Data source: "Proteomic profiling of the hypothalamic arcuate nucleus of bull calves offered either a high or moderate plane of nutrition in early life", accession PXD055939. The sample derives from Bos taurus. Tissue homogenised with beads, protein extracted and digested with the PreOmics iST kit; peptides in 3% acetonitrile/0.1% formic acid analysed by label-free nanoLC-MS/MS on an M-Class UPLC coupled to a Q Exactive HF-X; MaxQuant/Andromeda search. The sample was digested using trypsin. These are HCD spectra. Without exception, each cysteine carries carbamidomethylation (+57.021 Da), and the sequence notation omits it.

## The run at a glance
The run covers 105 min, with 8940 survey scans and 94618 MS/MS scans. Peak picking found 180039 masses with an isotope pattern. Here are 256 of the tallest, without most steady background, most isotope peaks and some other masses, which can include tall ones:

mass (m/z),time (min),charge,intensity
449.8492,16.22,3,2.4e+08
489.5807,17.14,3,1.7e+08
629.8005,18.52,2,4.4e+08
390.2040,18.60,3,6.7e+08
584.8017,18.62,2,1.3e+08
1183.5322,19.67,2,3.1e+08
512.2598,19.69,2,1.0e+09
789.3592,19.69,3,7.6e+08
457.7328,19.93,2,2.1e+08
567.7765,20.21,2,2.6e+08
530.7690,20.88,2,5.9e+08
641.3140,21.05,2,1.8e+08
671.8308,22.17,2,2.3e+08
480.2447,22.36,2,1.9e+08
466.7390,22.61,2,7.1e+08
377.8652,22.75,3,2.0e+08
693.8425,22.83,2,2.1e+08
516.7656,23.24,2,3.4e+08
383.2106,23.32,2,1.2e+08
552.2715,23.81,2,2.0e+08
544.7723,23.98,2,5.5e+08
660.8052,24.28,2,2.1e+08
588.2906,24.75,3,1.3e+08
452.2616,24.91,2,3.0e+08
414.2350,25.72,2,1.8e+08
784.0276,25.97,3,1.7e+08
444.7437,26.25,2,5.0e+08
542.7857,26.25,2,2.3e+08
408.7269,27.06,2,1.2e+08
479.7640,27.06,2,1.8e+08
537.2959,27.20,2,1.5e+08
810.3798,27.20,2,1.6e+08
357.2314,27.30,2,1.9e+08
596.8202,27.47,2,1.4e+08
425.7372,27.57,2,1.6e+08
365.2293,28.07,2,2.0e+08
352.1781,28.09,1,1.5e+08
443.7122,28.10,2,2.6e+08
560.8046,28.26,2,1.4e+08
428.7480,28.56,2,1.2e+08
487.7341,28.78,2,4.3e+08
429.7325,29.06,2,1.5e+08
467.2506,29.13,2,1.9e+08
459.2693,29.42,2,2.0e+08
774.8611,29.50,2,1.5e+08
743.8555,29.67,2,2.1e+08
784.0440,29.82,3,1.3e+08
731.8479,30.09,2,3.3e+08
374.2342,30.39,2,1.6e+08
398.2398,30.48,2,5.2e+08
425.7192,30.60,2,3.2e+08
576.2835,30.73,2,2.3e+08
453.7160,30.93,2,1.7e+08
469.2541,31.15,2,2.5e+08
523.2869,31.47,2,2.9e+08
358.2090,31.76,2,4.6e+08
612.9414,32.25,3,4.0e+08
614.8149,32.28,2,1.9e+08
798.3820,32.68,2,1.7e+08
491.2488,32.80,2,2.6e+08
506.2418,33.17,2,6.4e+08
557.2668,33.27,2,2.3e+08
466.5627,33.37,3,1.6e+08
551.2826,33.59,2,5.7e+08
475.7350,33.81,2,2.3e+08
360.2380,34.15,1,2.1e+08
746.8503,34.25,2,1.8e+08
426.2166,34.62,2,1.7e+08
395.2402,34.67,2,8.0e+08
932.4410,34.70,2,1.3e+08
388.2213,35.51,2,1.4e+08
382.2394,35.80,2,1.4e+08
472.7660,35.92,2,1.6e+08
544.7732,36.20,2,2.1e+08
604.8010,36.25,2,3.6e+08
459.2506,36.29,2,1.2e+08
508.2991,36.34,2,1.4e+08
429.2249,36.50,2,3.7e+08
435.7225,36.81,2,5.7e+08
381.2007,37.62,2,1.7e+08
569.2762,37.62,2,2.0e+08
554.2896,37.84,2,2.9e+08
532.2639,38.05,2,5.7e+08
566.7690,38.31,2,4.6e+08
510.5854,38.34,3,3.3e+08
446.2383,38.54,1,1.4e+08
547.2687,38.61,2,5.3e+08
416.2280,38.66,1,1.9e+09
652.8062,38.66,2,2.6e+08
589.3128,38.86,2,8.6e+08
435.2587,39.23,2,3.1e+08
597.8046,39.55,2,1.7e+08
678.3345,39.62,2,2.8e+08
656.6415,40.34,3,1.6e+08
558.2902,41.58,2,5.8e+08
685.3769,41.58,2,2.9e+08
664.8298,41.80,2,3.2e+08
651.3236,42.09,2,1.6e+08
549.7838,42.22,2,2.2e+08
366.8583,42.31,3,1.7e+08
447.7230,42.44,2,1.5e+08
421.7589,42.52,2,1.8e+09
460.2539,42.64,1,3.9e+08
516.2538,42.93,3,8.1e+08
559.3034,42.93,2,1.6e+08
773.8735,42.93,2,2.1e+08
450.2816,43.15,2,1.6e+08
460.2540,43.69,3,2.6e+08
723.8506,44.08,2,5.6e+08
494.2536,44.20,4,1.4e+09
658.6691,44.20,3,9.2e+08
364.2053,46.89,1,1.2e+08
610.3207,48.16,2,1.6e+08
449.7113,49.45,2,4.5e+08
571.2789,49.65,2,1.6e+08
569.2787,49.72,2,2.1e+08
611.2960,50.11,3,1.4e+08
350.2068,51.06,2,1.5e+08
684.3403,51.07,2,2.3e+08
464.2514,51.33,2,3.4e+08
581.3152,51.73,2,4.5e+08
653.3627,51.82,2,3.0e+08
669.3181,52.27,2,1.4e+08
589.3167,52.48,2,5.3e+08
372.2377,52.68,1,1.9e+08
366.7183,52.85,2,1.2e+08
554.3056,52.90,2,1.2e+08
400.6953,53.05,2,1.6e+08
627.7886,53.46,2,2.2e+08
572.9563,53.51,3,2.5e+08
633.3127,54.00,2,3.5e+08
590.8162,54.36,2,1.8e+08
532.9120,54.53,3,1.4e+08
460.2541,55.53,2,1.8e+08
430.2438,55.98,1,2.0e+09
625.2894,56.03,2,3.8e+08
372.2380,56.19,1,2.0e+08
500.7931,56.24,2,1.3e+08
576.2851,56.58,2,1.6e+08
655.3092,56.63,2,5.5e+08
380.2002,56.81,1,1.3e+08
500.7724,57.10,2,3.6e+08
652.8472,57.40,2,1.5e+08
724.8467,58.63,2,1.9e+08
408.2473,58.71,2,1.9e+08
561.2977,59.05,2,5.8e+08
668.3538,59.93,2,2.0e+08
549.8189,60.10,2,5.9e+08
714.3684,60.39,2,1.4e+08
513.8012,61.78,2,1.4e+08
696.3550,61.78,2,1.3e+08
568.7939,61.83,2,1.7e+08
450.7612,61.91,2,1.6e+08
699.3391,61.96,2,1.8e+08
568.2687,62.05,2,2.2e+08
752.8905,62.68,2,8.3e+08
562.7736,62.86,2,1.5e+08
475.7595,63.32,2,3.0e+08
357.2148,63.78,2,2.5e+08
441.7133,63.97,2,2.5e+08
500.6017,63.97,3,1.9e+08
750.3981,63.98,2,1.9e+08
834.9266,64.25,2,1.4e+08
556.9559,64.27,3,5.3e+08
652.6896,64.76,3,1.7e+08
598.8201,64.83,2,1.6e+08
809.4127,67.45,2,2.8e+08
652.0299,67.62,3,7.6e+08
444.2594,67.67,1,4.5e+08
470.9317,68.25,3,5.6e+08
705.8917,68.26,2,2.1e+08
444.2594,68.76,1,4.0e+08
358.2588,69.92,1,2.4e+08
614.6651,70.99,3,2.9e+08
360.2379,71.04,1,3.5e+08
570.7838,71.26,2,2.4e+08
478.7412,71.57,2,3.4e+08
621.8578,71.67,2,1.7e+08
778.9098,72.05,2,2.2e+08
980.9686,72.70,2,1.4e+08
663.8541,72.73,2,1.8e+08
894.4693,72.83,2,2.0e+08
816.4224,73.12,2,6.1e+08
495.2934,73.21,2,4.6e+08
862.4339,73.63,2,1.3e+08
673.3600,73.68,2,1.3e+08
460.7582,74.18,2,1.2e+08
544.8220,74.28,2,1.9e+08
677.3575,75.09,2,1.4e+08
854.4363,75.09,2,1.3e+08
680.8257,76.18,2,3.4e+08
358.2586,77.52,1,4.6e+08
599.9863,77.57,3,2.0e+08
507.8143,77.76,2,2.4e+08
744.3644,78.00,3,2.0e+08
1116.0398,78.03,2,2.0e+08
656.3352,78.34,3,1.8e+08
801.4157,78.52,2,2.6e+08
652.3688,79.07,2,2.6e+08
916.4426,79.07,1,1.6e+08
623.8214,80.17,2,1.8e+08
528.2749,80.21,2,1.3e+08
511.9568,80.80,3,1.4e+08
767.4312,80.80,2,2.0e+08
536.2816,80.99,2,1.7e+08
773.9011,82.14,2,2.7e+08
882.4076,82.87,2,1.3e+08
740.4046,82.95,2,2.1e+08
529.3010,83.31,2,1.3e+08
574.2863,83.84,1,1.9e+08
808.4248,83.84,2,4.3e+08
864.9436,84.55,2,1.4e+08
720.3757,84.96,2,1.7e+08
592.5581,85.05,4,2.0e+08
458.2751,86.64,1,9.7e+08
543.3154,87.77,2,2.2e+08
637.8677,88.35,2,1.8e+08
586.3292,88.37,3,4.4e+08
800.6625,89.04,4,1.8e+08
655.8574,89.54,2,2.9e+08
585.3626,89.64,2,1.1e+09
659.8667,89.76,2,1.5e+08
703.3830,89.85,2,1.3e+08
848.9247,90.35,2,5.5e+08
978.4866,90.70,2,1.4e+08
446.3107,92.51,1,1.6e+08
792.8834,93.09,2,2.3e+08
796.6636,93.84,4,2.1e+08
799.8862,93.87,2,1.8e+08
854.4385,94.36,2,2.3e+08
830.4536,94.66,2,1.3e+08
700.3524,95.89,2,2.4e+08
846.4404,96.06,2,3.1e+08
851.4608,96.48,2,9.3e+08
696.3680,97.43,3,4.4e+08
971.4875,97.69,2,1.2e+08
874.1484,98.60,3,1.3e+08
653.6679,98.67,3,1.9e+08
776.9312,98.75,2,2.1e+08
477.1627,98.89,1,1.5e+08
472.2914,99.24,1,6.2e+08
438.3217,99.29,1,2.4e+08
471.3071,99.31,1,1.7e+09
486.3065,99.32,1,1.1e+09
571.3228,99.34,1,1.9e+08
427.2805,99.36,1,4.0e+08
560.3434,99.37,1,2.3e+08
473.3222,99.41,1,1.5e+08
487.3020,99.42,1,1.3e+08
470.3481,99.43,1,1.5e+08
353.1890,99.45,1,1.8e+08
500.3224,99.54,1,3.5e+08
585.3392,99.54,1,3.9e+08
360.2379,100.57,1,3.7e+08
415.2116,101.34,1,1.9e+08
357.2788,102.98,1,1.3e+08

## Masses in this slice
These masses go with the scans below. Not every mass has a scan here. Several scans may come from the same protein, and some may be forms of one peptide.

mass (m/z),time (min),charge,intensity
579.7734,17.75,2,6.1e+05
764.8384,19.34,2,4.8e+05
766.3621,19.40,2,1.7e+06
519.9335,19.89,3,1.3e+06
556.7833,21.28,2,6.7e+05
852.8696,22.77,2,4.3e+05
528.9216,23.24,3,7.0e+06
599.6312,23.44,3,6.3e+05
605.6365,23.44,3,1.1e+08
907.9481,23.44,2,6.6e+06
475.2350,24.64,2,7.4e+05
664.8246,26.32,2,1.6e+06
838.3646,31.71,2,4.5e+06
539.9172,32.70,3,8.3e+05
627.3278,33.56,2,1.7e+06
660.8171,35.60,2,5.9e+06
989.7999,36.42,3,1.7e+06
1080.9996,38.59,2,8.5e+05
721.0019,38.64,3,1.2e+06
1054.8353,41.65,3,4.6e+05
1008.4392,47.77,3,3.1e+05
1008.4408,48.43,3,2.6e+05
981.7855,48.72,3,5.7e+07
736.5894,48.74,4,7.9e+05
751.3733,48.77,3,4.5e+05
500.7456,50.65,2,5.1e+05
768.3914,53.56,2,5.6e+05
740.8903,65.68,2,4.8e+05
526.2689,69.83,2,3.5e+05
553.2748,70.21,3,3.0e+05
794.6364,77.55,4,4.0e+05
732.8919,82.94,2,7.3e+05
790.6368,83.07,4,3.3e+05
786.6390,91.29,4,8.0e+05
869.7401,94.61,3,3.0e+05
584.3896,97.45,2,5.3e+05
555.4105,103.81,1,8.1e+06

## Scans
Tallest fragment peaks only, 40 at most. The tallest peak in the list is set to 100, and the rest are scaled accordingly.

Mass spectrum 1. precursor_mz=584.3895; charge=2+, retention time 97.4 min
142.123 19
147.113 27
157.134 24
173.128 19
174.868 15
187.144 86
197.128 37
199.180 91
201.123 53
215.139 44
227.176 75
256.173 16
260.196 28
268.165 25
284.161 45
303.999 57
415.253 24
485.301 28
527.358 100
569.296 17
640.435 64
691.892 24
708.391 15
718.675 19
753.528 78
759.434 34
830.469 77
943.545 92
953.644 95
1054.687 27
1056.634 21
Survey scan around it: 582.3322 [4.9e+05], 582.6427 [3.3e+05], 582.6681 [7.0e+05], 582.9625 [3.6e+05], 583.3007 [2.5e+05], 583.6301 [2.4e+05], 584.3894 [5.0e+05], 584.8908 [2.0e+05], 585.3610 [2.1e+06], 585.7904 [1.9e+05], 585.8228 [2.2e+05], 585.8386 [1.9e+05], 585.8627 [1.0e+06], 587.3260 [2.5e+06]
Peaks accounted for:
  147.11 y1 +K
  260.20 y2 +I
  527.36 y5 +PGI
  640.44 y6 +L
  753.53 y7 +I
  953.64 y9 +SL
  1054.69 y10 +T
  215.14 b2 +IT
  415.25 b4 +SL
  197.13 b2-18
  284.16 b3-18
  187.14 a2
  173.13 int SL-28
  199.18 int LI-28
  201.12 int SL
  227.18 int LI
  268.17 int LPG
Top hit: ITSLILPGIIK
Certainty: 99%

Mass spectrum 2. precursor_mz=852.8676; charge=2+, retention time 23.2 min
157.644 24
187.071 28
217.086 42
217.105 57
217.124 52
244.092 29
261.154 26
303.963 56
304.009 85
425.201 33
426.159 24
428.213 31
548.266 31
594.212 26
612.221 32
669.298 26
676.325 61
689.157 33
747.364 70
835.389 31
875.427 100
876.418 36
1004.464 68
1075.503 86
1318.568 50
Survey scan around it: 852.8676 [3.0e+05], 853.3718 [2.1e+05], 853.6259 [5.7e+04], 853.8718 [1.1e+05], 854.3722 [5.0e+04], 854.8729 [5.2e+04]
Peaks accounted for:
  261.15 y3 +GGK
  548.27 y6 +SAE
  676.33 y8 +GA
  747.36 y9 +A
  875.43 y11 +GA
  1004.46 y12 +E
  1075.50 y13 +A
  426.16 b5-18
  612.22 b7-18
  187.07 int GE
  244.09 int GEG
Top hit: EAGEGGEAEGAAGASAEGGK
Certainty: 90%

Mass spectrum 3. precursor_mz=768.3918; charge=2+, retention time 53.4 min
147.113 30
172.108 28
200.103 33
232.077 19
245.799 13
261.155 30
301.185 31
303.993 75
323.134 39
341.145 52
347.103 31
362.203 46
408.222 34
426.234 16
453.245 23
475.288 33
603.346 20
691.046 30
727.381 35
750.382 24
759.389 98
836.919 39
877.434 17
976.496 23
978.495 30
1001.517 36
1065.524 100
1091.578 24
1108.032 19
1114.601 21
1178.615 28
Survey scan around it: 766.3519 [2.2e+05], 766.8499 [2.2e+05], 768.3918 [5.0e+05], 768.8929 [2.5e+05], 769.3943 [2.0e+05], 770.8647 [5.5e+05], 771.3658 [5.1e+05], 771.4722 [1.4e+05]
Peaks accounted for:
  147.11 y1 +K
  261.16 y2 +N
  362.20 y3 +T
  475.29 y4 +L
  603.35 y5 +Q
  978.50 y8 +M[+15.9949]DL
  1065.52 y9 +S
  1178.62 y10 +I
  200.10 b2 +QA
  341.15 b4-17
  453.25 b5-18
  172.11 a2
  759.39 precursor-18^2
Top hit: QAGTISM[+15.9949]DLQLTNK
Certainty: 99%

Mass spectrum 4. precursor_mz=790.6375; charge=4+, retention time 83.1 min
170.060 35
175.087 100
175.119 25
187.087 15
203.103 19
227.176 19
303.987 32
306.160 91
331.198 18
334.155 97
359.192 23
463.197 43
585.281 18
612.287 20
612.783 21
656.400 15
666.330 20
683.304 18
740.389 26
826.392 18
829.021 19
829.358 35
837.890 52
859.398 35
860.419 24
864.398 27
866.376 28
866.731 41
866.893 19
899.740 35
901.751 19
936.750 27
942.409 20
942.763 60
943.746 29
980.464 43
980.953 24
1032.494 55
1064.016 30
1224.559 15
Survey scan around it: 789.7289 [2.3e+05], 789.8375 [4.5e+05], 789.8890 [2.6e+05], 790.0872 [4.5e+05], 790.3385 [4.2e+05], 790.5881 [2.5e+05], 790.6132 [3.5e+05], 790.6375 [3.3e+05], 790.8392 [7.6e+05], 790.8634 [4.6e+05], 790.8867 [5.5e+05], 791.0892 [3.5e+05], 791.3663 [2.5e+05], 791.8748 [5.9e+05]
Peaks accounted for:
  175.12 y1 +R
  306.16 y2 +M
  740.39 y6
  203.10 b2 +TT
  359.19 b4 +GV
  331.20 a4
Top hit: TTGVVLDSGDGVTHAVPVYEGFAM[+15.9949]PHSIMR
Certainty: 60%

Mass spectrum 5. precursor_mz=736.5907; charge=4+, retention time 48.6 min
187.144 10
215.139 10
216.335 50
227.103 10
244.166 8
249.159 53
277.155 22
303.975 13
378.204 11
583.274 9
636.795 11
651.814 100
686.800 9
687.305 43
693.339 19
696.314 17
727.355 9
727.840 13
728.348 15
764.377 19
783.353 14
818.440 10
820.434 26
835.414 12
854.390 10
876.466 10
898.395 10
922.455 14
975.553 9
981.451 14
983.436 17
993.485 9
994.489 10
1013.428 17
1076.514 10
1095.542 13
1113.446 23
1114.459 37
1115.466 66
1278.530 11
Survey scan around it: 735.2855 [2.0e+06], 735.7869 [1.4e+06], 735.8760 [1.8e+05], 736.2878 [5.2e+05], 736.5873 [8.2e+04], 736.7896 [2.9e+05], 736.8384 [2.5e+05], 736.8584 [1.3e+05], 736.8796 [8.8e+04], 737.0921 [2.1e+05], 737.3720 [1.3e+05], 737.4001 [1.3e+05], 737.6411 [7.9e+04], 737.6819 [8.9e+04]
Peaks accounted for:
  244.17 y2 +PK
  693.34 y7
  764.38 y8 +A
  835.41 y9 +A
  922.46 y10 +S
  993.49 y11 +A
  583.27 b6
  783.35 b8 +EA
  854.39 b9 +A
  983.44 b10 +E
  994.49 y11 iso1
Top hit: EAPVEGEAAEPGSPTAAEGEAASAASSTSSPK
Certainty: 90%

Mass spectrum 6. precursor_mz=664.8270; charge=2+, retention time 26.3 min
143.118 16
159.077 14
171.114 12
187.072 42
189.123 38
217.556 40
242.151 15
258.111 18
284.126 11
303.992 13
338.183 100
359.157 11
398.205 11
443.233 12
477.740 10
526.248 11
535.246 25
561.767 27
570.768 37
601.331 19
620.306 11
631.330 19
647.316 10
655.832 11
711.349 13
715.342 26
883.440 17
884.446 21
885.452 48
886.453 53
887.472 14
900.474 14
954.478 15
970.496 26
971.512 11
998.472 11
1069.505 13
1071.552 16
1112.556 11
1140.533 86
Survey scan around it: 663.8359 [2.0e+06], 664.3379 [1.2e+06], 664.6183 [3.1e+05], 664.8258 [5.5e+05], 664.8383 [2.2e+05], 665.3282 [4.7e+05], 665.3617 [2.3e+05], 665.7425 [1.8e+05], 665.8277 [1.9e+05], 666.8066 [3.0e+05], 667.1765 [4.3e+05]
Peaks accounted for:
  189.12 y2 +VA
  970.50 y10
  1071.55 y11 +T
  187.07 b2 +GE
  258.11 b3 +A
  359.16 b4 +T
  715.34 b7 +AER
  998.47 b10 +PGE
  1069.51 b11 +A
  535.25 b11^2
  1140.53 b12 +A
  570.77 b12^2
  620.31 b13^2 +V
  171.11 y2-18
  242.15 y3-18
  526.25 b11-18^2
  561.77 b12-18^2
  159.08 a2
  655.83 precursor-18^2
  284.13 int PGE
Top hit: GEATAERPGEAAVA
Certainty: 99%

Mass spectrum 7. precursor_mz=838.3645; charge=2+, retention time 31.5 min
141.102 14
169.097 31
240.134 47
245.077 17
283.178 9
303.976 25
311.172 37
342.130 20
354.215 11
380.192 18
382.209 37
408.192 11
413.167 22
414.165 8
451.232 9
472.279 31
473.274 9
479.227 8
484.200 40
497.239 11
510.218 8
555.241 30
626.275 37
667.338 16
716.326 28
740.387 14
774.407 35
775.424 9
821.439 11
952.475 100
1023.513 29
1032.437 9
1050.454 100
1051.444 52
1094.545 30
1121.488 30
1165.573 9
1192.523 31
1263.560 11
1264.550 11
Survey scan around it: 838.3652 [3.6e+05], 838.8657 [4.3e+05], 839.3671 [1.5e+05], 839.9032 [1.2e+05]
Peaks accounted for:
  472.28 y4
  1050.45 y10
  1121.49 y11 +A
  1192.52 y12 +A
  1263.56 y13 +A
  716.33 y15^2 +PA
  245.08 b2 +DE
  342.13 b3 +P
  413.17 b4 +A
  484.20 b5 +A
  555.24 b6 +A
  626.28 b7 +A
  740.39 y8-98
  952.48 y10-98
  1032.44 y10-18
  1023.51 y11-98
  1094.55 y12-98
  1165.57 y13-98
  667.34 y15-98^2
  141.10 int PA-28
  169.10 int PA
  240.13 int PAA
  311.17 int PAAA
  382.21 int PAAAA
Top hit: DEPAAAAPDAGAS[+79.9663]PVEK
Certainty: 90%

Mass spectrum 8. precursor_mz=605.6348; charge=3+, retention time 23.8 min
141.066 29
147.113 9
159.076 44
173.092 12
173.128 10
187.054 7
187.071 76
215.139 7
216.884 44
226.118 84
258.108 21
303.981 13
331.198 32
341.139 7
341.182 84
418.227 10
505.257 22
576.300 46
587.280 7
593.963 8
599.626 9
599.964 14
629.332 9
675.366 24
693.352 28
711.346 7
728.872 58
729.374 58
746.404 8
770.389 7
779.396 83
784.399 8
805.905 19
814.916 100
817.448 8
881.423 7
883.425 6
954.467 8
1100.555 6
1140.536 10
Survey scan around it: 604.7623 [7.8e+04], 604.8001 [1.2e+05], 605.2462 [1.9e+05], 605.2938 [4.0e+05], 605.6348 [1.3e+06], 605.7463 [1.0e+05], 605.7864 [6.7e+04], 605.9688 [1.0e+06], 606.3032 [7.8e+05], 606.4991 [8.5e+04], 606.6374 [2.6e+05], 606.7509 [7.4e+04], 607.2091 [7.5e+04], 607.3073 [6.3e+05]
Against scan 6, the neutral mass is about 486.24 Da heavier. Recurring here: scan 6's b2, b3 and b12. Moved by the same mass: scan 6's y2 to 675.37 (y7 here).
Peaks accounted for:
  147.11 y1 +K
  331.20 y3 +PS
  418.23 y4 +S
  505.26 y5 +S
  576.30 y6 +A
  675.37 y7 +V
  746.40 y8 +A
  817.45 y9 +A
  1100.56 y12 +PGE
  693.35 y14^2 +ER
  728.87 y15^2 +A
  779.40 y16^2 +T
  814.92 y17^2 +A
  187.07 b2 +GE
  258.11 b3 +A
  1140.54 b12
  729.37 y8-17
  770.39 y16-18^2
  805.91 y17-18^2
  159.08 a2
  599.63 precursor-18^3
  599.96 precursor-17^3
  173.09 int AT
Top hit: GEATAERPGEAAVASSPSK
Certainty: 99%

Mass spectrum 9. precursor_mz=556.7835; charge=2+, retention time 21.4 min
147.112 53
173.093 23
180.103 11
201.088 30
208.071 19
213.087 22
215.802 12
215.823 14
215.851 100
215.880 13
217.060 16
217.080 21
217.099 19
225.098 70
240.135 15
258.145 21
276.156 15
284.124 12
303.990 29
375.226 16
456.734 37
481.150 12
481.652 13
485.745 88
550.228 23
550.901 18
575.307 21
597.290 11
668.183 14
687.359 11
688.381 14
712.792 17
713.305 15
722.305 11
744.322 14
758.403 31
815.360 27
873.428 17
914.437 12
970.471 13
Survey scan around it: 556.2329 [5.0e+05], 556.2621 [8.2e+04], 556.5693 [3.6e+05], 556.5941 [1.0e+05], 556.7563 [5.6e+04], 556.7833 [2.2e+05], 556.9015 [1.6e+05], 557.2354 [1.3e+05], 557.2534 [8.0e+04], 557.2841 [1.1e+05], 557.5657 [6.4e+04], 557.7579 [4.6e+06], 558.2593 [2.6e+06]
Peaks accounted for:
  147.11 y1 +K
  276.16 y2 +E
  375.23 y3 +V
  687.36 y7
  758.40 y8 +A
  873.43 y9 +D
  970.47 y10 +P
  485.75 y10^2
  240.14 b3 +AAP
  258.15 y2-18
  284.12 int APD
Top hit: AAPDAGASPVEK
Certainty: 99%

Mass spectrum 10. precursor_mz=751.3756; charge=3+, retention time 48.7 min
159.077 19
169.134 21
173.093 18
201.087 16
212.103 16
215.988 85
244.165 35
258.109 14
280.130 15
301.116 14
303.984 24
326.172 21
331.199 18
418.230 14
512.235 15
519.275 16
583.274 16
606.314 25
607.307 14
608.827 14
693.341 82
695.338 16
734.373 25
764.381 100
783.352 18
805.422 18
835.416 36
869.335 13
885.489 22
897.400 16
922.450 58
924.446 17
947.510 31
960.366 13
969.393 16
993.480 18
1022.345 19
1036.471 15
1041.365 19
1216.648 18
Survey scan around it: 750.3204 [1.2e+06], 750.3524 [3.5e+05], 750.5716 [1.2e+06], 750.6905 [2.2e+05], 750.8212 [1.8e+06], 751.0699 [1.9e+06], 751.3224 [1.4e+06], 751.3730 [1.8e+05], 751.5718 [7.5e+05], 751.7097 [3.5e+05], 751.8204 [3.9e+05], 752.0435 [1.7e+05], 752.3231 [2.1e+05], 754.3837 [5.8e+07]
Peaks accounted for:
  947.51 y9
  1216.65 y12 +PTA
  608.83 y12^2
  805.42 y16^2
  301.12 b3 +GNE
  1036.47 b11
Top hit: GNELGGDPPAQPTAPSTTSEVVK
Certainty: 60%

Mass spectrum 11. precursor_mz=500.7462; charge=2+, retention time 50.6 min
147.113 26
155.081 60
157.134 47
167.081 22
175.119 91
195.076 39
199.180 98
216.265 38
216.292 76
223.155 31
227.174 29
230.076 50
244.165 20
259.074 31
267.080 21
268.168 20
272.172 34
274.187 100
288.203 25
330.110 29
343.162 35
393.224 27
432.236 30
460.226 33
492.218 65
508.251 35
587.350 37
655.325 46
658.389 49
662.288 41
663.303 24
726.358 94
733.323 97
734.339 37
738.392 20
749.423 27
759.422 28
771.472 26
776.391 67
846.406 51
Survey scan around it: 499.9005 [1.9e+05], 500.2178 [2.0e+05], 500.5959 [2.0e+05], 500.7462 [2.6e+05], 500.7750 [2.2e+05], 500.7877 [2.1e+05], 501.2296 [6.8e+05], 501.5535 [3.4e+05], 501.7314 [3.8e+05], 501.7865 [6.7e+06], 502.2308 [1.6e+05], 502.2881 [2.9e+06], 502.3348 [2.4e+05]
Peaks accounted for:
  175.12 y1 +R
  432.24 y3 +WA
  662.29 y5 +DD
  733.32 y6 +A
  846.41 y7 +L
  155.08 b2 +GP
  268.17 b3 +L
Top hit: GPLADDWAR
Certainty: 99%
Likely co-fragmented peptide: NDLAVVDVR, charge 2, m/z 500.77; its peaks: b2 230.08, y2 274.19, b3 343.16, y5 587.35, y6 658.39, y7 771.47

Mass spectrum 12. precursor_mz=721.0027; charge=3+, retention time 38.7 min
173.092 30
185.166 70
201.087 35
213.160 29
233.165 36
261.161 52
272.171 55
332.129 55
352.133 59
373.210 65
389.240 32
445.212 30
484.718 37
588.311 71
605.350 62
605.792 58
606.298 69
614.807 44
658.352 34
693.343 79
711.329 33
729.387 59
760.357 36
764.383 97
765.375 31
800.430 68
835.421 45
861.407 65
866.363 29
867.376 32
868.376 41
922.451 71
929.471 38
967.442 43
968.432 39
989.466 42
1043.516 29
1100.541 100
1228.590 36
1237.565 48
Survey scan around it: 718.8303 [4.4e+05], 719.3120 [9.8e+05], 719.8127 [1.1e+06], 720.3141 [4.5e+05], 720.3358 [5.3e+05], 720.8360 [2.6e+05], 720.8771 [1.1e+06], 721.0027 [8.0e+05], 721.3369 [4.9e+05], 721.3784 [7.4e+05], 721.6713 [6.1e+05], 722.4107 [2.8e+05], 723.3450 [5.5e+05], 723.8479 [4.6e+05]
Against scan 5, this peptide measures about 782.35 Da lighter. Shared peaks include scan 5's y7, y8, y9 and y10. Moved by the same mass: scan 5's b10 to 201.09 (b2 here).
Peaks accounted for:
  693.34 y7
  764.38 y8 +A
  835.42 y9 +A
  922.45 y10 +S
  201.09 b2 +AE
  711.33 b8
  968.43 b11 +AEG
  173.09 a2
Top hit: AEPGSPTAAEGEAASAASSTSSPK
Certainty: 90%

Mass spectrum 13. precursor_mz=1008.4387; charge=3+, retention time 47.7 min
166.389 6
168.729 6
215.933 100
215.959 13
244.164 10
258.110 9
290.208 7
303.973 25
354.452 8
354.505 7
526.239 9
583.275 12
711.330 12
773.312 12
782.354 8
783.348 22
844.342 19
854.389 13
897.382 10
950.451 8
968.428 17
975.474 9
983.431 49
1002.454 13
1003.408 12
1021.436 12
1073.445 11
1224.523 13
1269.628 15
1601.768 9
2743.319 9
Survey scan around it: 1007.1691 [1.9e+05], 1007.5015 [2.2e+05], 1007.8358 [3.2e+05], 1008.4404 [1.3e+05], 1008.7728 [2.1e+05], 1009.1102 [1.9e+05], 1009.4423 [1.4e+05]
Relative to scan 5, this peptide measures about 79.96 Da heavier. The peaks in common include scan 5's b6, b8, b9, b10 and y2. Moved by the same mass: that scan's y7 to 773.31, y8 to 844.34, y11 to 1073.45.
Peaks accounted for:
  244.16 y2 +PK
  773.31 y7
  844.34 y8 +A
  1073.45 y11 +ASA
  583.28 b6
  783.35 b8 +EA
  854.39 b9 +A
  983.43 b10 +E
  1224.52 b13 +PGS
  897.38 y9-18
  975.47 y11-98
  1002.45 precursor-18^3
  258.11 int GEA
Top hit: EAPVEGEAAEPGSPTAAEGEAASAASSTSS[+79.9663]PK
Certainty: 65%
Other possibilities: EAPVEGEAAEPGSPTAAEGEAASAASSTS[+79.9663]SPK, probability 15%; EAPVEGEAAEPGSPTAAEGEAASAASS[+79.9663]TSSPK, probability 5%
The fragments leave the site open.

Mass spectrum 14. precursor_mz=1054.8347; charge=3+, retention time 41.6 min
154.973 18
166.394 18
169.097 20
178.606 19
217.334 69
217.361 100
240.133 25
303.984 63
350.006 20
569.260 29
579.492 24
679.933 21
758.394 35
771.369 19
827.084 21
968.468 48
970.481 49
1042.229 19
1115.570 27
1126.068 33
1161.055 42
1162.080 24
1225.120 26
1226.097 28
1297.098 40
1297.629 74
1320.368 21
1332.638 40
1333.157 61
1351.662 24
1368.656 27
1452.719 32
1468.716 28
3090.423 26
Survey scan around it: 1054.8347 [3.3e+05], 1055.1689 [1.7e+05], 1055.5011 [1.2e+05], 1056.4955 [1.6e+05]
Peaks accounted for:
  758.39 y8
  970.48 y10 +PD
  1351.66 y15
  1161.06 y25^2
  1225.12 y27^2 +GA
  1297.10 y29^2 +GS
  1332.64 y30^2 +A
  968.47 y33^3 +PAA
  569.26 b6
  240.13 int PAA
Top hit: EEPAAAGSGAASPAAAEKDEPAAAAPDAGASPVEK at M+1
Certainty: 60%

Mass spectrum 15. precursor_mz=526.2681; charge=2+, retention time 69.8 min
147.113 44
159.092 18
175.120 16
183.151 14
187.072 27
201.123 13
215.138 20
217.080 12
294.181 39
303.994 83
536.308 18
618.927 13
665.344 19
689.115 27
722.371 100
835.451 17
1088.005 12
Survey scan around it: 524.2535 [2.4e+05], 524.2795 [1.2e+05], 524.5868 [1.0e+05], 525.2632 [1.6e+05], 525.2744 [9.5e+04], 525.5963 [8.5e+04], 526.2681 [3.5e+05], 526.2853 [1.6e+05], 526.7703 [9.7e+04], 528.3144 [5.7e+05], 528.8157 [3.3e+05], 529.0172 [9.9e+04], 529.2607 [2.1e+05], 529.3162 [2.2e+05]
Peaks accounted for:
  147.11 y1 +K
  294.18 y2 +F
  536.31 y4 +EL
  665.34 y5 +E
  722.37 y6 +G
  835.45 y7 +L
  217.08 b2 +ES
  187.07 int GE
  201.12 int SL
Top hit: ESLGEELFK
Certainty: 99%

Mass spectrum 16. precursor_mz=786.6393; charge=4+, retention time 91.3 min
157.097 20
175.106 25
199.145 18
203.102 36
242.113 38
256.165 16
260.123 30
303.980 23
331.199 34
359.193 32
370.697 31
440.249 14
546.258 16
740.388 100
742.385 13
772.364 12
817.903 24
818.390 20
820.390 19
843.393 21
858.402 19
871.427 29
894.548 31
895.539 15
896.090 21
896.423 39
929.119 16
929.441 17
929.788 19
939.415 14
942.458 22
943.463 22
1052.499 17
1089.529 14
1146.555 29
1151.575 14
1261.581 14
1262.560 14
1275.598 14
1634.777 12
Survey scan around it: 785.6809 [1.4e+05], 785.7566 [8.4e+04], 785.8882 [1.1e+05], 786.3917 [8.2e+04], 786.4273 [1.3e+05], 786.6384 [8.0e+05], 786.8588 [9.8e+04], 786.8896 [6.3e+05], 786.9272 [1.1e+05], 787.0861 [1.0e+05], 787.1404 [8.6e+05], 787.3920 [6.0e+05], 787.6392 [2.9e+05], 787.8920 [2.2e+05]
Peaks accounted for:
  740.39 y6
  370.70 y6^2
  871.43 y7 +M
  942.46 y8 +A
  1089.53 y9 +F
  1146.56 y10 +G
  1275.60 y11 +E
  1634.78 y14 +PVY
  858.40 y24^3
  896.09 y25^3 +L
  929.12 y26^3 +V
  203.10 b2 +TT
  260.12 b3 +G
  359.19 b4 +V
  242.11 b3-18
  440.25 b5-18
  175.11 a2
  331.20 a4
  157.10 int GV
  199.15 int VV
  256.17 int GVV
  546.26 int PVYEG
  896.42 y25^3 iso1
  943.46 y8 iso1
Top hit: TTGVVLDSGDGVTHAVPVYEGFAMPHSIMR
Certainty: 90%

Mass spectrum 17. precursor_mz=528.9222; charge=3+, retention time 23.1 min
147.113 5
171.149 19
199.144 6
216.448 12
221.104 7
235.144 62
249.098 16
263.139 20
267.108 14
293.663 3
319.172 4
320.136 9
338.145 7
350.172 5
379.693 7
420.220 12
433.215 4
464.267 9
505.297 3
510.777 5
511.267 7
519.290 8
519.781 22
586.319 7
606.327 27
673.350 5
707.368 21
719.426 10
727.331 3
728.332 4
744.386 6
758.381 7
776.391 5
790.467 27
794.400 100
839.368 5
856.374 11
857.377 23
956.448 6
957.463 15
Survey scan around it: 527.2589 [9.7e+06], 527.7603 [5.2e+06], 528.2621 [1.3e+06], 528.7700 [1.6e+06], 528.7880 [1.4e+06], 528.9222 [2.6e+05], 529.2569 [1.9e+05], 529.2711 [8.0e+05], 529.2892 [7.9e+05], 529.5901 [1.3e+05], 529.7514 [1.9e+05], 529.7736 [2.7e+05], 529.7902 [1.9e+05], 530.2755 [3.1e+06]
Peaks accounted for:
  147.11 y1 +K
  586.32 y6
  293.66 y6^2
  673.35 y7 +S
  744.39 y8 +A
Top hit: EEPAAAGSGAASPAAAEK
Certainty: 60%
Likely co-fragmented peptide: VYSTSVTGSR, charge 2, m/z 528.77; its peaks: b2 263.14, y3 319.17, b3 350.17, y4 420.22, y5 519.29, y7 707.37, y8 794.40, y9 957.46

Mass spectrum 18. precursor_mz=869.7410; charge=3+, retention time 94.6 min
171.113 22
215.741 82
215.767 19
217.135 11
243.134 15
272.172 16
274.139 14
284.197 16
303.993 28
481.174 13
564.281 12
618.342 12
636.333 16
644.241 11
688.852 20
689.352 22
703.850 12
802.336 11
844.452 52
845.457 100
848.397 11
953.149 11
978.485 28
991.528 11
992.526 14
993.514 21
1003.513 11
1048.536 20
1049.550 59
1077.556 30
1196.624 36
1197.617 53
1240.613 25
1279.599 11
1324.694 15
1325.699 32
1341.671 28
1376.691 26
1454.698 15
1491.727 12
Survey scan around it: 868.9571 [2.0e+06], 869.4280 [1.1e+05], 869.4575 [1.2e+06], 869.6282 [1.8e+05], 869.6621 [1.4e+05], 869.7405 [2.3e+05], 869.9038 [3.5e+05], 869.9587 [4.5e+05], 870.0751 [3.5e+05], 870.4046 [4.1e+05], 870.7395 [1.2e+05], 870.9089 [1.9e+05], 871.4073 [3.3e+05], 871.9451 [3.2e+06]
Peaks accounted for:
  618.34 y6
  1003.51 y9 +AQW
  1376.69 y12 +PFE
  688.85 y12^2
  1491.73 y13 +D
  689.35 y12^2 iso1
Top hit: QTEAPAGTCTVDPFEAQWAALESK
Certainty: 60%

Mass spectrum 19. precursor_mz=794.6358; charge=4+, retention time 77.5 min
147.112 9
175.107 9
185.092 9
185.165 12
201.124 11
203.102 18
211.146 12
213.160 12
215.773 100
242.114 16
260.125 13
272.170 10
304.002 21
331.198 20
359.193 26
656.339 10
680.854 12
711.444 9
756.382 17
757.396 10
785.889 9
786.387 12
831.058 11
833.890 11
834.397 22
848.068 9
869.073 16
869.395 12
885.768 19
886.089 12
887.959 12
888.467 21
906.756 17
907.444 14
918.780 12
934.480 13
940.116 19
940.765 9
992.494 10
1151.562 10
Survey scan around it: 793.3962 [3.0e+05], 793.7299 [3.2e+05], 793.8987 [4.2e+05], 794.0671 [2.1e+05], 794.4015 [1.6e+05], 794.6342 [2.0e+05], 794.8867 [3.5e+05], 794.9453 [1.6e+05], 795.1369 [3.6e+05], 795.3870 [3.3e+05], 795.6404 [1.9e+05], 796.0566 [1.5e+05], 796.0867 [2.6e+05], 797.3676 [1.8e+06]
Against scan 16, this peptide measures about 31.99 Da heavier. Shared peaks include scan 16's b2, b3 and b4. Shifted by that mass, divided by the ion's charge: scan 16's y24^3 to 869.07, y25^3 to 906.76.
Peaks accounted for:
  756.38 y6
  833.89 y14^2
  869.07 y24^3
  906.76 y25^3 +L
  203.10 b2 +TT
  260.13 b3 +G
  359.19 b4 +V
  185.09 b2-18
  242.11 b3-18
  175.11 a2
  331.20 a4
  834.40 y14^2 iso1
Top hit: TTGVVLDSGDGVTHAVPVYEGFAM[+15.9949]PHSIM[+15.9949]R
Certainty: 60%

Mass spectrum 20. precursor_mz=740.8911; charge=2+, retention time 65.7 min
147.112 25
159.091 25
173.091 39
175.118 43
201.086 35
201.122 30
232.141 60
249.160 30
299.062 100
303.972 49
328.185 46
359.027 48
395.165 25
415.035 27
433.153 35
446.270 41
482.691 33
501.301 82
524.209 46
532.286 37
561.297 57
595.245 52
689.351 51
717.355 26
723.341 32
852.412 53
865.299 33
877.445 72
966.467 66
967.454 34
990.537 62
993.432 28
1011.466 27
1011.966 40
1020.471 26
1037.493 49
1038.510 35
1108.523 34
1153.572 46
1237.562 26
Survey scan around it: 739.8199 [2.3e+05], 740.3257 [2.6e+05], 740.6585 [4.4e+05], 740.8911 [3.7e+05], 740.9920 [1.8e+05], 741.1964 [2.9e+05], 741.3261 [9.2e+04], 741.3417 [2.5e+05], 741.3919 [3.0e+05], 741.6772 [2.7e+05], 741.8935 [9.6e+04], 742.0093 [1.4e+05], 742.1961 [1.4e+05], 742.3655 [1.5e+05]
Peaks accounted for:
  147.11 y1 +K
  501.30 y5
  877.45 y8 +M[+15.9949]TQ
  990.54 y9 +I
  1153.57 y10 +Y
  328.19 b3 +VDI
  852.41 b7
Top hit: VDIYIM[+15.9949]TQPLSGK
Certainty: 99%

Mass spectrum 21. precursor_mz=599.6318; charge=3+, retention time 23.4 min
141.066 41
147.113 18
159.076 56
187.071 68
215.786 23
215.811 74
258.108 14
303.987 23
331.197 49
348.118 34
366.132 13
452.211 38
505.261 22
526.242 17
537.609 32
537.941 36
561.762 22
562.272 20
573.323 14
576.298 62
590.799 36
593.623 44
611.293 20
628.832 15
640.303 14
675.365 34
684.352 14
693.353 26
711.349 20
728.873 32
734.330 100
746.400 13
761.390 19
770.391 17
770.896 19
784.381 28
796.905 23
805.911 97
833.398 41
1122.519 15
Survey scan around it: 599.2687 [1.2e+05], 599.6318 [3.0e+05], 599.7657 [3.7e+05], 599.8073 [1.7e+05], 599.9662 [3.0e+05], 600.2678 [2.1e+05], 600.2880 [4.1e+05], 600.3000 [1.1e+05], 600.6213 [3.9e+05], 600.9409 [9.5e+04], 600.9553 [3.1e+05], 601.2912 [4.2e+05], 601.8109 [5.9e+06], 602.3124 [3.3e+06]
Relative to scan 8, the neutral mass is about 18.01 Da lighter. The peaks in common include scan 8's y1, y3, y5, y6, y7, y8, y14^2 and y15^2. Shifted by that mass, divided by the ion's charge: that scan's b12 to 1122.52, y16^2 to 770.39, y17^2 to 805.91.
Peaks accounted for:
  147.11 y1 +K
  331.20 y3 +PS
  505.26 y5 +SS
  576.30 y6 +A
  675.37 y7 +V
  746.40 y8 +A
  628.83 y13^2
  693.35 y14^2 +E
  728.87 y15^2 +A
  770.39 y16^2 +T[-18.0106]
  805.91 y17^2 +A
  537.61 y17^3
  187.07 b2 +GE
  258.11 b3 +A
  526.24 b11^2
  1122.52 b12 +A
  561.76 b12^2
  611.29 b13^2 +V
  684.35 y14-18^2
  761.39 y16-18^2
  796.91 y17-18^2
  159.08 a2
  593.62 precursor-18^3
  537.94 y17^3 iso1
  770.90 y16^2 iso1
Top hit: GEAT[-18.0106]AERPGEAAVASSPSK
Certainty: 90%

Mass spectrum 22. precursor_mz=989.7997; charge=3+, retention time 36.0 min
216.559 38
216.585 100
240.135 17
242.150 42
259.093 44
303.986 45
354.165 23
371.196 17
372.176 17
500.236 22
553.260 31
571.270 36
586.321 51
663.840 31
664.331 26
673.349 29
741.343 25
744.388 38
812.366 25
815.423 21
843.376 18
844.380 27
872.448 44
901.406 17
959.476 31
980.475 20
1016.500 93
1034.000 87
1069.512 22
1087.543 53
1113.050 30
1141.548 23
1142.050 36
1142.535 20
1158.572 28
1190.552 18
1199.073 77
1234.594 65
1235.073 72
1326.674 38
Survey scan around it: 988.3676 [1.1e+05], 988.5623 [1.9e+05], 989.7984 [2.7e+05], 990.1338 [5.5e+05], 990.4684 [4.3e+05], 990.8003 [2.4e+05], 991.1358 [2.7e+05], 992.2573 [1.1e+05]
Peaks accounted for:
  586.32 y6
  673.35 y7 +S
  744.39 y8 +A
  815.42 y9 +A
  872.45 y10 +G
  959.48 y11 +S
  1016.50 y12 +G
  1087.54 y13 +A
  1158.57 y14 +A
  1326.67 y16 +PA
  663.84 y16^2
  1034.00 y23^2
  1069.51 y24^2 +A
  1113.05 y25^2 +S
  1141.55 y26^2 +G
  1199.07 y27^2 +N[+0.9840]
  1234.59 y28^2 +A
  259.09 b2 +EE
  372.18 b3 +L
  500.24 b4 +Q
  571.27 b5 +A
  901.41 b9
  1190.55 y27-17^2
  354.17 b3-18
  553.26 b5-18
  812.37 b16-18^2
  240.14 int APA
  242.15 int LQ
  371.20 int ELQ
  1142.05 y26^2 iso1
Top hit: EELQAN[+0.9840]GSAPAADKEEPAAAGSGAASPAAAEK
Certainty: 95%

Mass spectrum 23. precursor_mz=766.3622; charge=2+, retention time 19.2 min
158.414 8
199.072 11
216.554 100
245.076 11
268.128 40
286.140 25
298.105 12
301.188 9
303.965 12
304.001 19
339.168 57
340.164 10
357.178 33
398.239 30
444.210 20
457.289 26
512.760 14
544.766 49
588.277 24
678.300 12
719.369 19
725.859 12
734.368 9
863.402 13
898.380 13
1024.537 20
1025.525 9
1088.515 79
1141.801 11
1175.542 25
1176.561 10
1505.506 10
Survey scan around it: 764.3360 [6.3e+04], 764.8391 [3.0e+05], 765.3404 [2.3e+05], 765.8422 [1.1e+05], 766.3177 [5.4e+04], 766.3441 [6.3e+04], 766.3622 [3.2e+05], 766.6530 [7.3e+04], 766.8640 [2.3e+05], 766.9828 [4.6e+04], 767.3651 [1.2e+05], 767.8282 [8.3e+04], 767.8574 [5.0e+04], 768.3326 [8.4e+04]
Peaks accounted for:
  457.29 y4
  863.40 y8
  1088.52 y11 +PGA
  544.77 y11^2
  1175.54 y12 +S
  588.28 y12^2
  286.14 b3 +[+42.0106]-AAT
  357.18 b4 +A
  444.21 b5 +S
  512.76 y11-64^2
  268.13 b3-18
  339.17 b4-18
  734.37 precursor-64^2
Top hit: [+42.0106]-AATASPGASGM[+15.9949]DGKPR
Certainty: 90%

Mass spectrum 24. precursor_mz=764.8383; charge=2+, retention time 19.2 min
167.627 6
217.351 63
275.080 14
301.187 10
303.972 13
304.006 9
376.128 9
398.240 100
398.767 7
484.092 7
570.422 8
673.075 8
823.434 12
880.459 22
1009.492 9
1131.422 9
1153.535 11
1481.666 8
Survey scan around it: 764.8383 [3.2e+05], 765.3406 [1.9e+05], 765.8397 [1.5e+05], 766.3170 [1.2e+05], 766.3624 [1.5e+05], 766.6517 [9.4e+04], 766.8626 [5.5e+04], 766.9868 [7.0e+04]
Peaks accounted for:
  301.19 y3 +PGK
  398.24 y4 +P
  823.43 y8
  880.46 y9 +G
  1009.49 y10 +E
  1153.54 y12 +GS
  275.08 b2 +CN
  376.13 b3 +T
  1131.42 b11
Top hit: CNTGSEGPEAQPPGK
Certainty: 99%

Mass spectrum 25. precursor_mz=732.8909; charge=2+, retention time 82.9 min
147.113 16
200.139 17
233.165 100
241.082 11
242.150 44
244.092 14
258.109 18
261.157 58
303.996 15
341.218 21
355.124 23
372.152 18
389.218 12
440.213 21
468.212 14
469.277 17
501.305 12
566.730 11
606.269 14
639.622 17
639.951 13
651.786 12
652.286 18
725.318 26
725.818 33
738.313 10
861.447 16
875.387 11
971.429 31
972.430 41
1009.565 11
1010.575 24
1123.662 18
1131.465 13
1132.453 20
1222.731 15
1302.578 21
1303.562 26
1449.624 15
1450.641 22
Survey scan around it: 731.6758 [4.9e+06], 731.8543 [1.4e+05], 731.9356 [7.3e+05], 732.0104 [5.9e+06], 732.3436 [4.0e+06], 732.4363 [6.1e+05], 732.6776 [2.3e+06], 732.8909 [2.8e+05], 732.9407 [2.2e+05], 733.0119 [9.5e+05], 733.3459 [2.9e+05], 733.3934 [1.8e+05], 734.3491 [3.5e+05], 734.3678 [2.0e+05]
Relative to scan 20, the neutral mass is about 16.00 Da lighter. Shared peaks include scan 20's y1 and y5. Shifted by that mass: that scan's y8 to 861.45.
Peaks accounted for:
  147.11 y1 +K
  501.31 y5
  861.45 y8 +MTQ
Top hit: VDIYIMTQPLSGK
Certainty: 90%

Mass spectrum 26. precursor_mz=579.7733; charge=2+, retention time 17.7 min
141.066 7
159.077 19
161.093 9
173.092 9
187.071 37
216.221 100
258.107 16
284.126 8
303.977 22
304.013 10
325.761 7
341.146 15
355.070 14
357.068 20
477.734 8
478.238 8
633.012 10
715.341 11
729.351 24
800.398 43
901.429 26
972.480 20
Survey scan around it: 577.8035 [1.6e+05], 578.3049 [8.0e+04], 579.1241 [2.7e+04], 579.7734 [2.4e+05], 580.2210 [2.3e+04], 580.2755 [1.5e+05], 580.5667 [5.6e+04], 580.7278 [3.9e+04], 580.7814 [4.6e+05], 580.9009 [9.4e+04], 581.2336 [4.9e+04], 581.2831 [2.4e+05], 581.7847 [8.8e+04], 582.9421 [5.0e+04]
Compared with scan 6, the neutral mass is about 170.11 Da lighter. Recurring here: that scan's b2, b3 and b7. Shifted by that mass: scan 6's y10 to 800.40 (y8 here), y11 to 901.43 (y9 here).
Peaks accounted for:
  161.09 y2 +AA
  729.35 y7
  800.40 y8 +A
  901.43 y9 +T
  972.48 y10 +A
  187.07 b2 +GE
  258.11 b3 +A
  715.34 b7
  477.73 y10-18^2
  341.15 b4-18
  159.08 a2
  173.09 int AT
  284.13 int PGE
  478.24 y10-18^2 iso1
Top hit: GEATAERPGEAA
Certainty: 99%

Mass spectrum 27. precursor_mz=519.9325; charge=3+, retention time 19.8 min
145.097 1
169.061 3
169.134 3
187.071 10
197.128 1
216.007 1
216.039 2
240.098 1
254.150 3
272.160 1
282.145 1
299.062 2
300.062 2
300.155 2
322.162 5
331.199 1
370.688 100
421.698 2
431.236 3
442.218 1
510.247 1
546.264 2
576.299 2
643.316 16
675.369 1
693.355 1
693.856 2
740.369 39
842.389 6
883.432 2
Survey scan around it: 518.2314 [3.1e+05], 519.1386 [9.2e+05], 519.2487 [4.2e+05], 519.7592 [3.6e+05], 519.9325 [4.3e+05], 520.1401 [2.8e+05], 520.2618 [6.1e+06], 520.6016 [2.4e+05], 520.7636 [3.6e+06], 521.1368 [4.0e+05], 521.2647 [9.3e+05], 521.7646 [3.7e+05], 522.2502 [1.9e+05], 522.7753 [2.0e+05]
Relative to scan 8, this peptide measures about 257.11 Da lighter. The peaks in common include that scan's y3, y6, y7 and y14^2. Shifted by that mass: scan 8's b12 to 883.43 (b9 here).
Peaks accounted for:
  331.20 y3 +PSK
  576.30 y6 +ASS
  675.37 y7 +V
  693.36 y14^2
  883.43 b9
  442.22 b9^2
  145.10 a2
  693.86 y14^2 iso1
Top hit: TAERPGEAAVASSPSK
Certainty: 85%

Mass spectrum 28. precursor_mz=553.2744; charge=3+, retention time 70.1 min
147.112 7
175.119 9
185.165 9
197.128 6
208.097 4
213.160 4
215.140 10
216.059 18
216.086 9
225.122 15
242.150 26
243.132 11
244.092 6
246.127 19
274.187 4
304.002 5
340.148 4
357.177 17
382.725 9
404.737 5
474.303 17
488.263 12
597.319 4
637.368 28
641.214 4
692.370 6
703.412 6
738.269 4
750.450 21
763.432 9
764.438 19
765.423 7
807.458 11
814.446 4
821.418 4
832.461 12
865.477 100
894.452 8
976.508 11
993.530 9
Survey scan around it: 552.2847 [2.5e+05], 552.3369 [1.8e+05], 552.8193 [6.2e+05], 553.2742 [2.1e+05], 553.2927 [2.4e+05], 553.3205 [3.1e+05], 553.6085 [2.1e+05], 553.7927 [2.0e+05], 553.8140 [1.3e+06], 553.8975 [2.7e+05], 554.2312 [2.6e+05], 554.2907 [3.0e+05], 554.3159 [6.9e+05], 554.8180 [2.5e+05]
Peaks accounted for:
  147.11 y1 +K
  597.32 y5
  807.46 y7 +PL
  641.21 b6
  738.27 b7 +P
Top hit: SDGHEDPLPLSLSYK
Certainty: 90%

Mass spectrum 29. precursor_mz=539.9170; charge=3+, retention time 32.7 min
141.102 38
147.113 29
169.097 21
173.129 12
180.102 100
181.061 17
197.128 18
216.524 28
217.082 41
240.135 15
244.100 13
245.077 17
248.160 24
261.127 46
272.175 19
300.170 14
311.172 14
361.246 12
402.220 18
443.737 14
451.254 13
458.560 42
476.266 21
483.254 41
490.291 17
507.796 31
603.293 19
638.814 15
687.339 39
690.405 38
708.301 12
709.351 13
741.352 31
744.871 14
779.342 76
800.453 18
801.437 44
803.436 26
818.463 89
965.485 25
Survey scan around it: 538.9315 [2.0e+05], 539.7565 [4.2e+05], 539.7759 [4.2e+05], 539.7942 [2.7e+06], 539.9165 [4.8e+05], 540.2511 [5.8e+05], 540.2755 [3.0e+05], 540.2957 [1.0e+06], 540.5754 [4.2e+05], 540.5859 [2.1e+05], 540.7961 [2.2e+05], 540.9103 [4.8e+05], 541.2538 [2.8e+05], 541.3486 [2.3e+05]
Peaks accounted for: no ion series assigned
Top hit: no confident match

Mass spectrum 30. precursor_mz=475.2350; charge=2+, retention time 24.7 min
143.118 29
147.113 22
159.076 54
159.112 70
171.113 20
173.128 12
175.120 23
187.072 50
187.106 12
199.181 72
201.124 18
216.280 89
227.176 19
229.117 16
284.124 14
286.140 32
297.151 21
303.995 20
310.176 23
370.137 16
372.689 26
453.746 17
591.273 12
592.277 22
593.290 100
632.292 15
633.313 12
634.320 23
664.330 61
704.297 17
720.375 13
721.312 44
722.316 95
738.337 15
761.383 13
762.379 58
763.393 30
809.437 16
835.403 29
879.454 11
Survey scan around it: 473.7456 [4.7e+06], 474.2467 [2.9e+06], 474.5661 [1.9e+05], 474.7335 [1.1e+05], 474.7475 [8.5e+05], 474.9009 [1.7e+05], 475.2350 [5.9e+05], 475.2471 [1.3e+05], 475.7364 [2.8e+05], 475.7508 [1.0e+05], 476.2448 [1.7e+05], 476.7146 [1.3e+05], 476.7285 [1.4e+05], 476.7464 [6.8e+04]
Peaks accounted for:
  147.11 y1 +K
  310.18 y2 +Y
  593.29 y5 +PGE
  297.15 y5^2
  664.33 y6 +A
  763.39 y7 +V
  187.07 b2 +DA
  286.14 b3 +V
  159.08 a2
  284.12 int PGE
Top hit: DAVAPGEYK
Certainty: 99%

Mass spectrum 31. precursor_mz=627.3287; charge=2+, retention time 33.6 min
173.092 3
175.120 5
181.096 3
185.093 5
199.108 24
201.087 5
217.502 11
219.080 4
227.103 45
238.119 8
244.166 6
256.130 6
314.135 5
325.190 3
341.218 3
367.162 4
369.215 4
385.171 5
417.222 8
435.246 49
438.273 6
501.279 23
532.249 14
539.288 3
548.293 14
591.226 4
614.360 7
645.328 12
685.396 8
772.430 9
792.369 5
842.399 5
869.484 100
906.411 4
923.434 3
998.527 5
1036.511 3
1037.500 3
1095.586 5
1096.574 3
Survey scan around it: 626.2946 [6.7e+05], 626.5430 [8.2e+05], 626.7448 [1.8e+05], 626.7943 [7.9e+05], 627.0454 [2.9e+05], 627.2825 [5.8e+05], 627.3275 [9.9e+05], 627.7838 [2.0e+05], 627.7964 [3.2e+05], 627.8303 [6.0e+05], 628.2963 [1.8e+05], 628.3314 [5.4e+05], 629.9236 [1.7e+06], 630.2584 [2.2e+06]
Peaks accounted for:
  175.12 y1 +R
  501.28 y4 +PTQ
  614.36 y5 +L
  685.40 y6 +A
  772.43 y7 +S
  869.48 y8 +P
  435.25 y8^2
  998.53 y9 +E
  1095.59 y10 +P
  548.29 y10^2
  256.13 b3 +ASP
  385.17 b4 +E
  539.29 y10-18^2
  238.12 b3-18
  367.16 b4-18
  181.10 int PT-18
  185.09 int SP
  199.11 int PT
  227.10 int PE
  314.14 int SPE
  369.22 int PSAL
Top hit: ASPEPSALPTQR
Certainty: 99%
Likely co-fragmented peptide: EAFNM[+15.9949]IDQNR, charge 2, m/z 627.28; its peaks: b2 201.09, y3 417.22, y4 532.25, y5 645.33, y6 792.37, y7 906.41

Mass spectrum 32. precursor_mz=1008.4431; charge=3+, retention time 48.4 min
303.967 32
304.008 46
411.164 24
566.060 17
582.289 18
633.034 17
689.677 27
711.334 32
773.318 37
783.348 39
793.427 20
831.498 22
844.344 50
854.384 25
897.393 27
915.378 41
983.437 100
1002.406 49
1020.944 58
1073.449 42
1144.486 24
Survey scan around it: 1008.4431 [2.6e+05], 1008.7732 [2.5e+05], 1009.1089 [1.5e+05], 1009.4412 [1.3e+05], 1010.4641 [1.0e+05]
Against scan 5, this peptide measures about 79.97 Da heavier. Shared peaks include that scan's b8, b9 and b10. Shifted by that mass: scan 5's y7 to 773.32, y8 to 844.34, y9 to 915.38, y10 to 1002.41, y11 to 1073.45.
Peaks accounted for:
  411.16 y3 +S[+79.9663]PK
  773.32 y7
  844.34 y8 +A
  915.38 y9 +A
  1002.41 y10 +S
  1073.45 y11 +A
  1144.49 y12 +A
  1020.94 y22^2
  783.35 b8
  854.38 b9 +A
  983.44 b10 +E
Top hit: EAPVEGEAAEPGSPTAAEGEAASAASSTSS[+79.9663]PK
Certainty: 80%

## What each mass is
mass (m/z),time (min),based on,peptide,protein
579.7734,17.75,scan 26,GEATAERPGEAA,MARCKS
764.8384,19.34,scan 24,CNTGSEGPEAQPPGK,PITPNM1
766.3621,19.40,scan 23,[+42.0106]-AATASPGASGM[+15.9949]DGKPR,SLC25A11
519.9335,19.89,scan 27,TAERPGEAAVASSPSK,MARCKS
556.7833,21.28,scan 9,AAPDAGASPVEK,MARCKS
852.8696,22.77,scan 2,EAGEGGEAEGAAGASAEGGK,MARCKS
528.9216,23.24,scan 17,EEPAAAGSGAASPAAAEK (uncertain),"MARCKS, if the peptide is right"
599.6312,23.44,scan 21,GEAT[-18.0106]AERPGEAAVASSPSK,MARCKS
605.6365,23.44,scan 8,GEATAERPGEAAVASSPSK,MARCKS
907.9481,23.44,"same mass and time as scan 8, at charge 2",GEATAERPGEAAVASSPSK,MARCKS
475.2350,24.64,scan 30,DAVAPGEYK,PITPNM1
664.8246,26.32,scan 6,GEATAERPGEAAVA,MARCKS
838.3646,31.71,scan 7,DEPAAAAPDAGAS[+79.9663]PVEK,MARCKS
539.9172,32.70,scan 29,unassigned,-
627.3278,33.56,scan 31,ASPEPSALPTQR,PITPNM1
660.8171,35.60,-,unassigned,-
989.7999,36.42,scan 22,EELQAN[+0.9840]GSAPAADKEEPAAAGSGAASPAAAEK,MARCKS
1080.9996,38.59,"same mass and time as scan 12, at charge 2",AEPGSPTAAEGEAASAASSTSSPK,MARCKS
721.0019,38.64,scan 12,AEPGSPTAAEGEAASAASSTSSPK,MARCKS
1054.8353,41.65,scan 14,EEPAAAGSGAASPAAAEKDEPAAAAPDAGASPVEK at M+1 (uncertain),"MARCKS, if the peptide is right"
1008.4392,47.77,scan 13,EAPVEGEAAEPGSPTAAEGEAASAASSTSS[+79.9663]PK (site uncertain),MARCKS
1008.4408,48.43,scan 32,EAPVEGEAAEPGSPTAAEGEAASAASSTSS[+79.9663]PK (uncertain),"MARCKS, if the peptide is right"
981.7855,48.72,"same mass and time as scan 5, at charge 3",EAPVEGEAAEPGSPTAAEGEAASAASSTSSPK,MARCKS
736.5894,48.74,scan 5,EAPVEGEAAEPGSPTAAEGEAASAASSTSSPK,MARCKS
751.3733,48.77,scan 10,GNELGGDPPAQPTAPSTTSEVVK (uncertain),"PITPNM1, if the peptide is right"
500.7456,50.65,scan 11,GPLADDWAR,PITPNM1
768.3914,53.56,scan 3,QAGTISM[+15.9949]DLQLTNK,AP1B1
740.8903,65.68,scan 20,VDIYIM[+15.9949]TQPLSGK,PITPNM1
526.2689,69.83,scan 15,ESLGEELFK,GUCY1A1
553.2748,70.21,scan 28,SDGHEDPLPLSLSYK,MVD
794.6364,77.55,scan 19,TTGVVLDSGDGVTHAVPVYEGFAM[+15.9949]PHSIM[+15.9949]R (uncertain),"ACTR1B, if the peptide is right"
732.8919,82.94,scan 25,VDIYIMTQPLSGK,PITPNM1
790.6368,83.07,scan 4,TTGVVLDSGDGVTHAVPVYEGFAM[+15.9949]PHSIMR (uncertain),"ACTR1B, if the peptide is right"
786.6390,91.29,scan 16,TTGVVLDSGDGVTHAVPVYEGFAMPHSIMR,ACTR1B
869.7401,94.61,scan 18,QTEAPAGTCTVDPFEAQWAALESK (uncertain),"NUMB, if the peptide is right"
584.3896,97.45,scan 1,ITSLILPGIIK,GUCY1A1
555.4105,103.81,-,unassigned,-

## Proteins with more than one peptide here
- Scans 1 and 15: 2 peptides of Guanylate cyclase soluble subunit alpha-1 (GUCY1A1, P19687). These scans cover residues 135-143 and 211-221 of its 691 residues.
- Scans 2, 5, 6, 7, 8, 9, 12, 13, 21, 22, 26 and 27: 10 peptides of Myristoylated alanine-rich C-kinase substrate (MARCKS, P12624). These scans cover residues 12-30, 56-136 and 176-195 of its 333 residues. Scans 14, 17 and 32 may belong here too.
- Scans 11, 20, 24, 25, 30 and 31: 5 peptides of Phosphatidylinositol transfer protein membrane associated 1 (PITPNM1, A0AAA9TJJ3). These scans cover residues 146-154, 170-178, 259-273, 622-633 and 982-994 of its 1272 residues. Scan 10 may belong here too.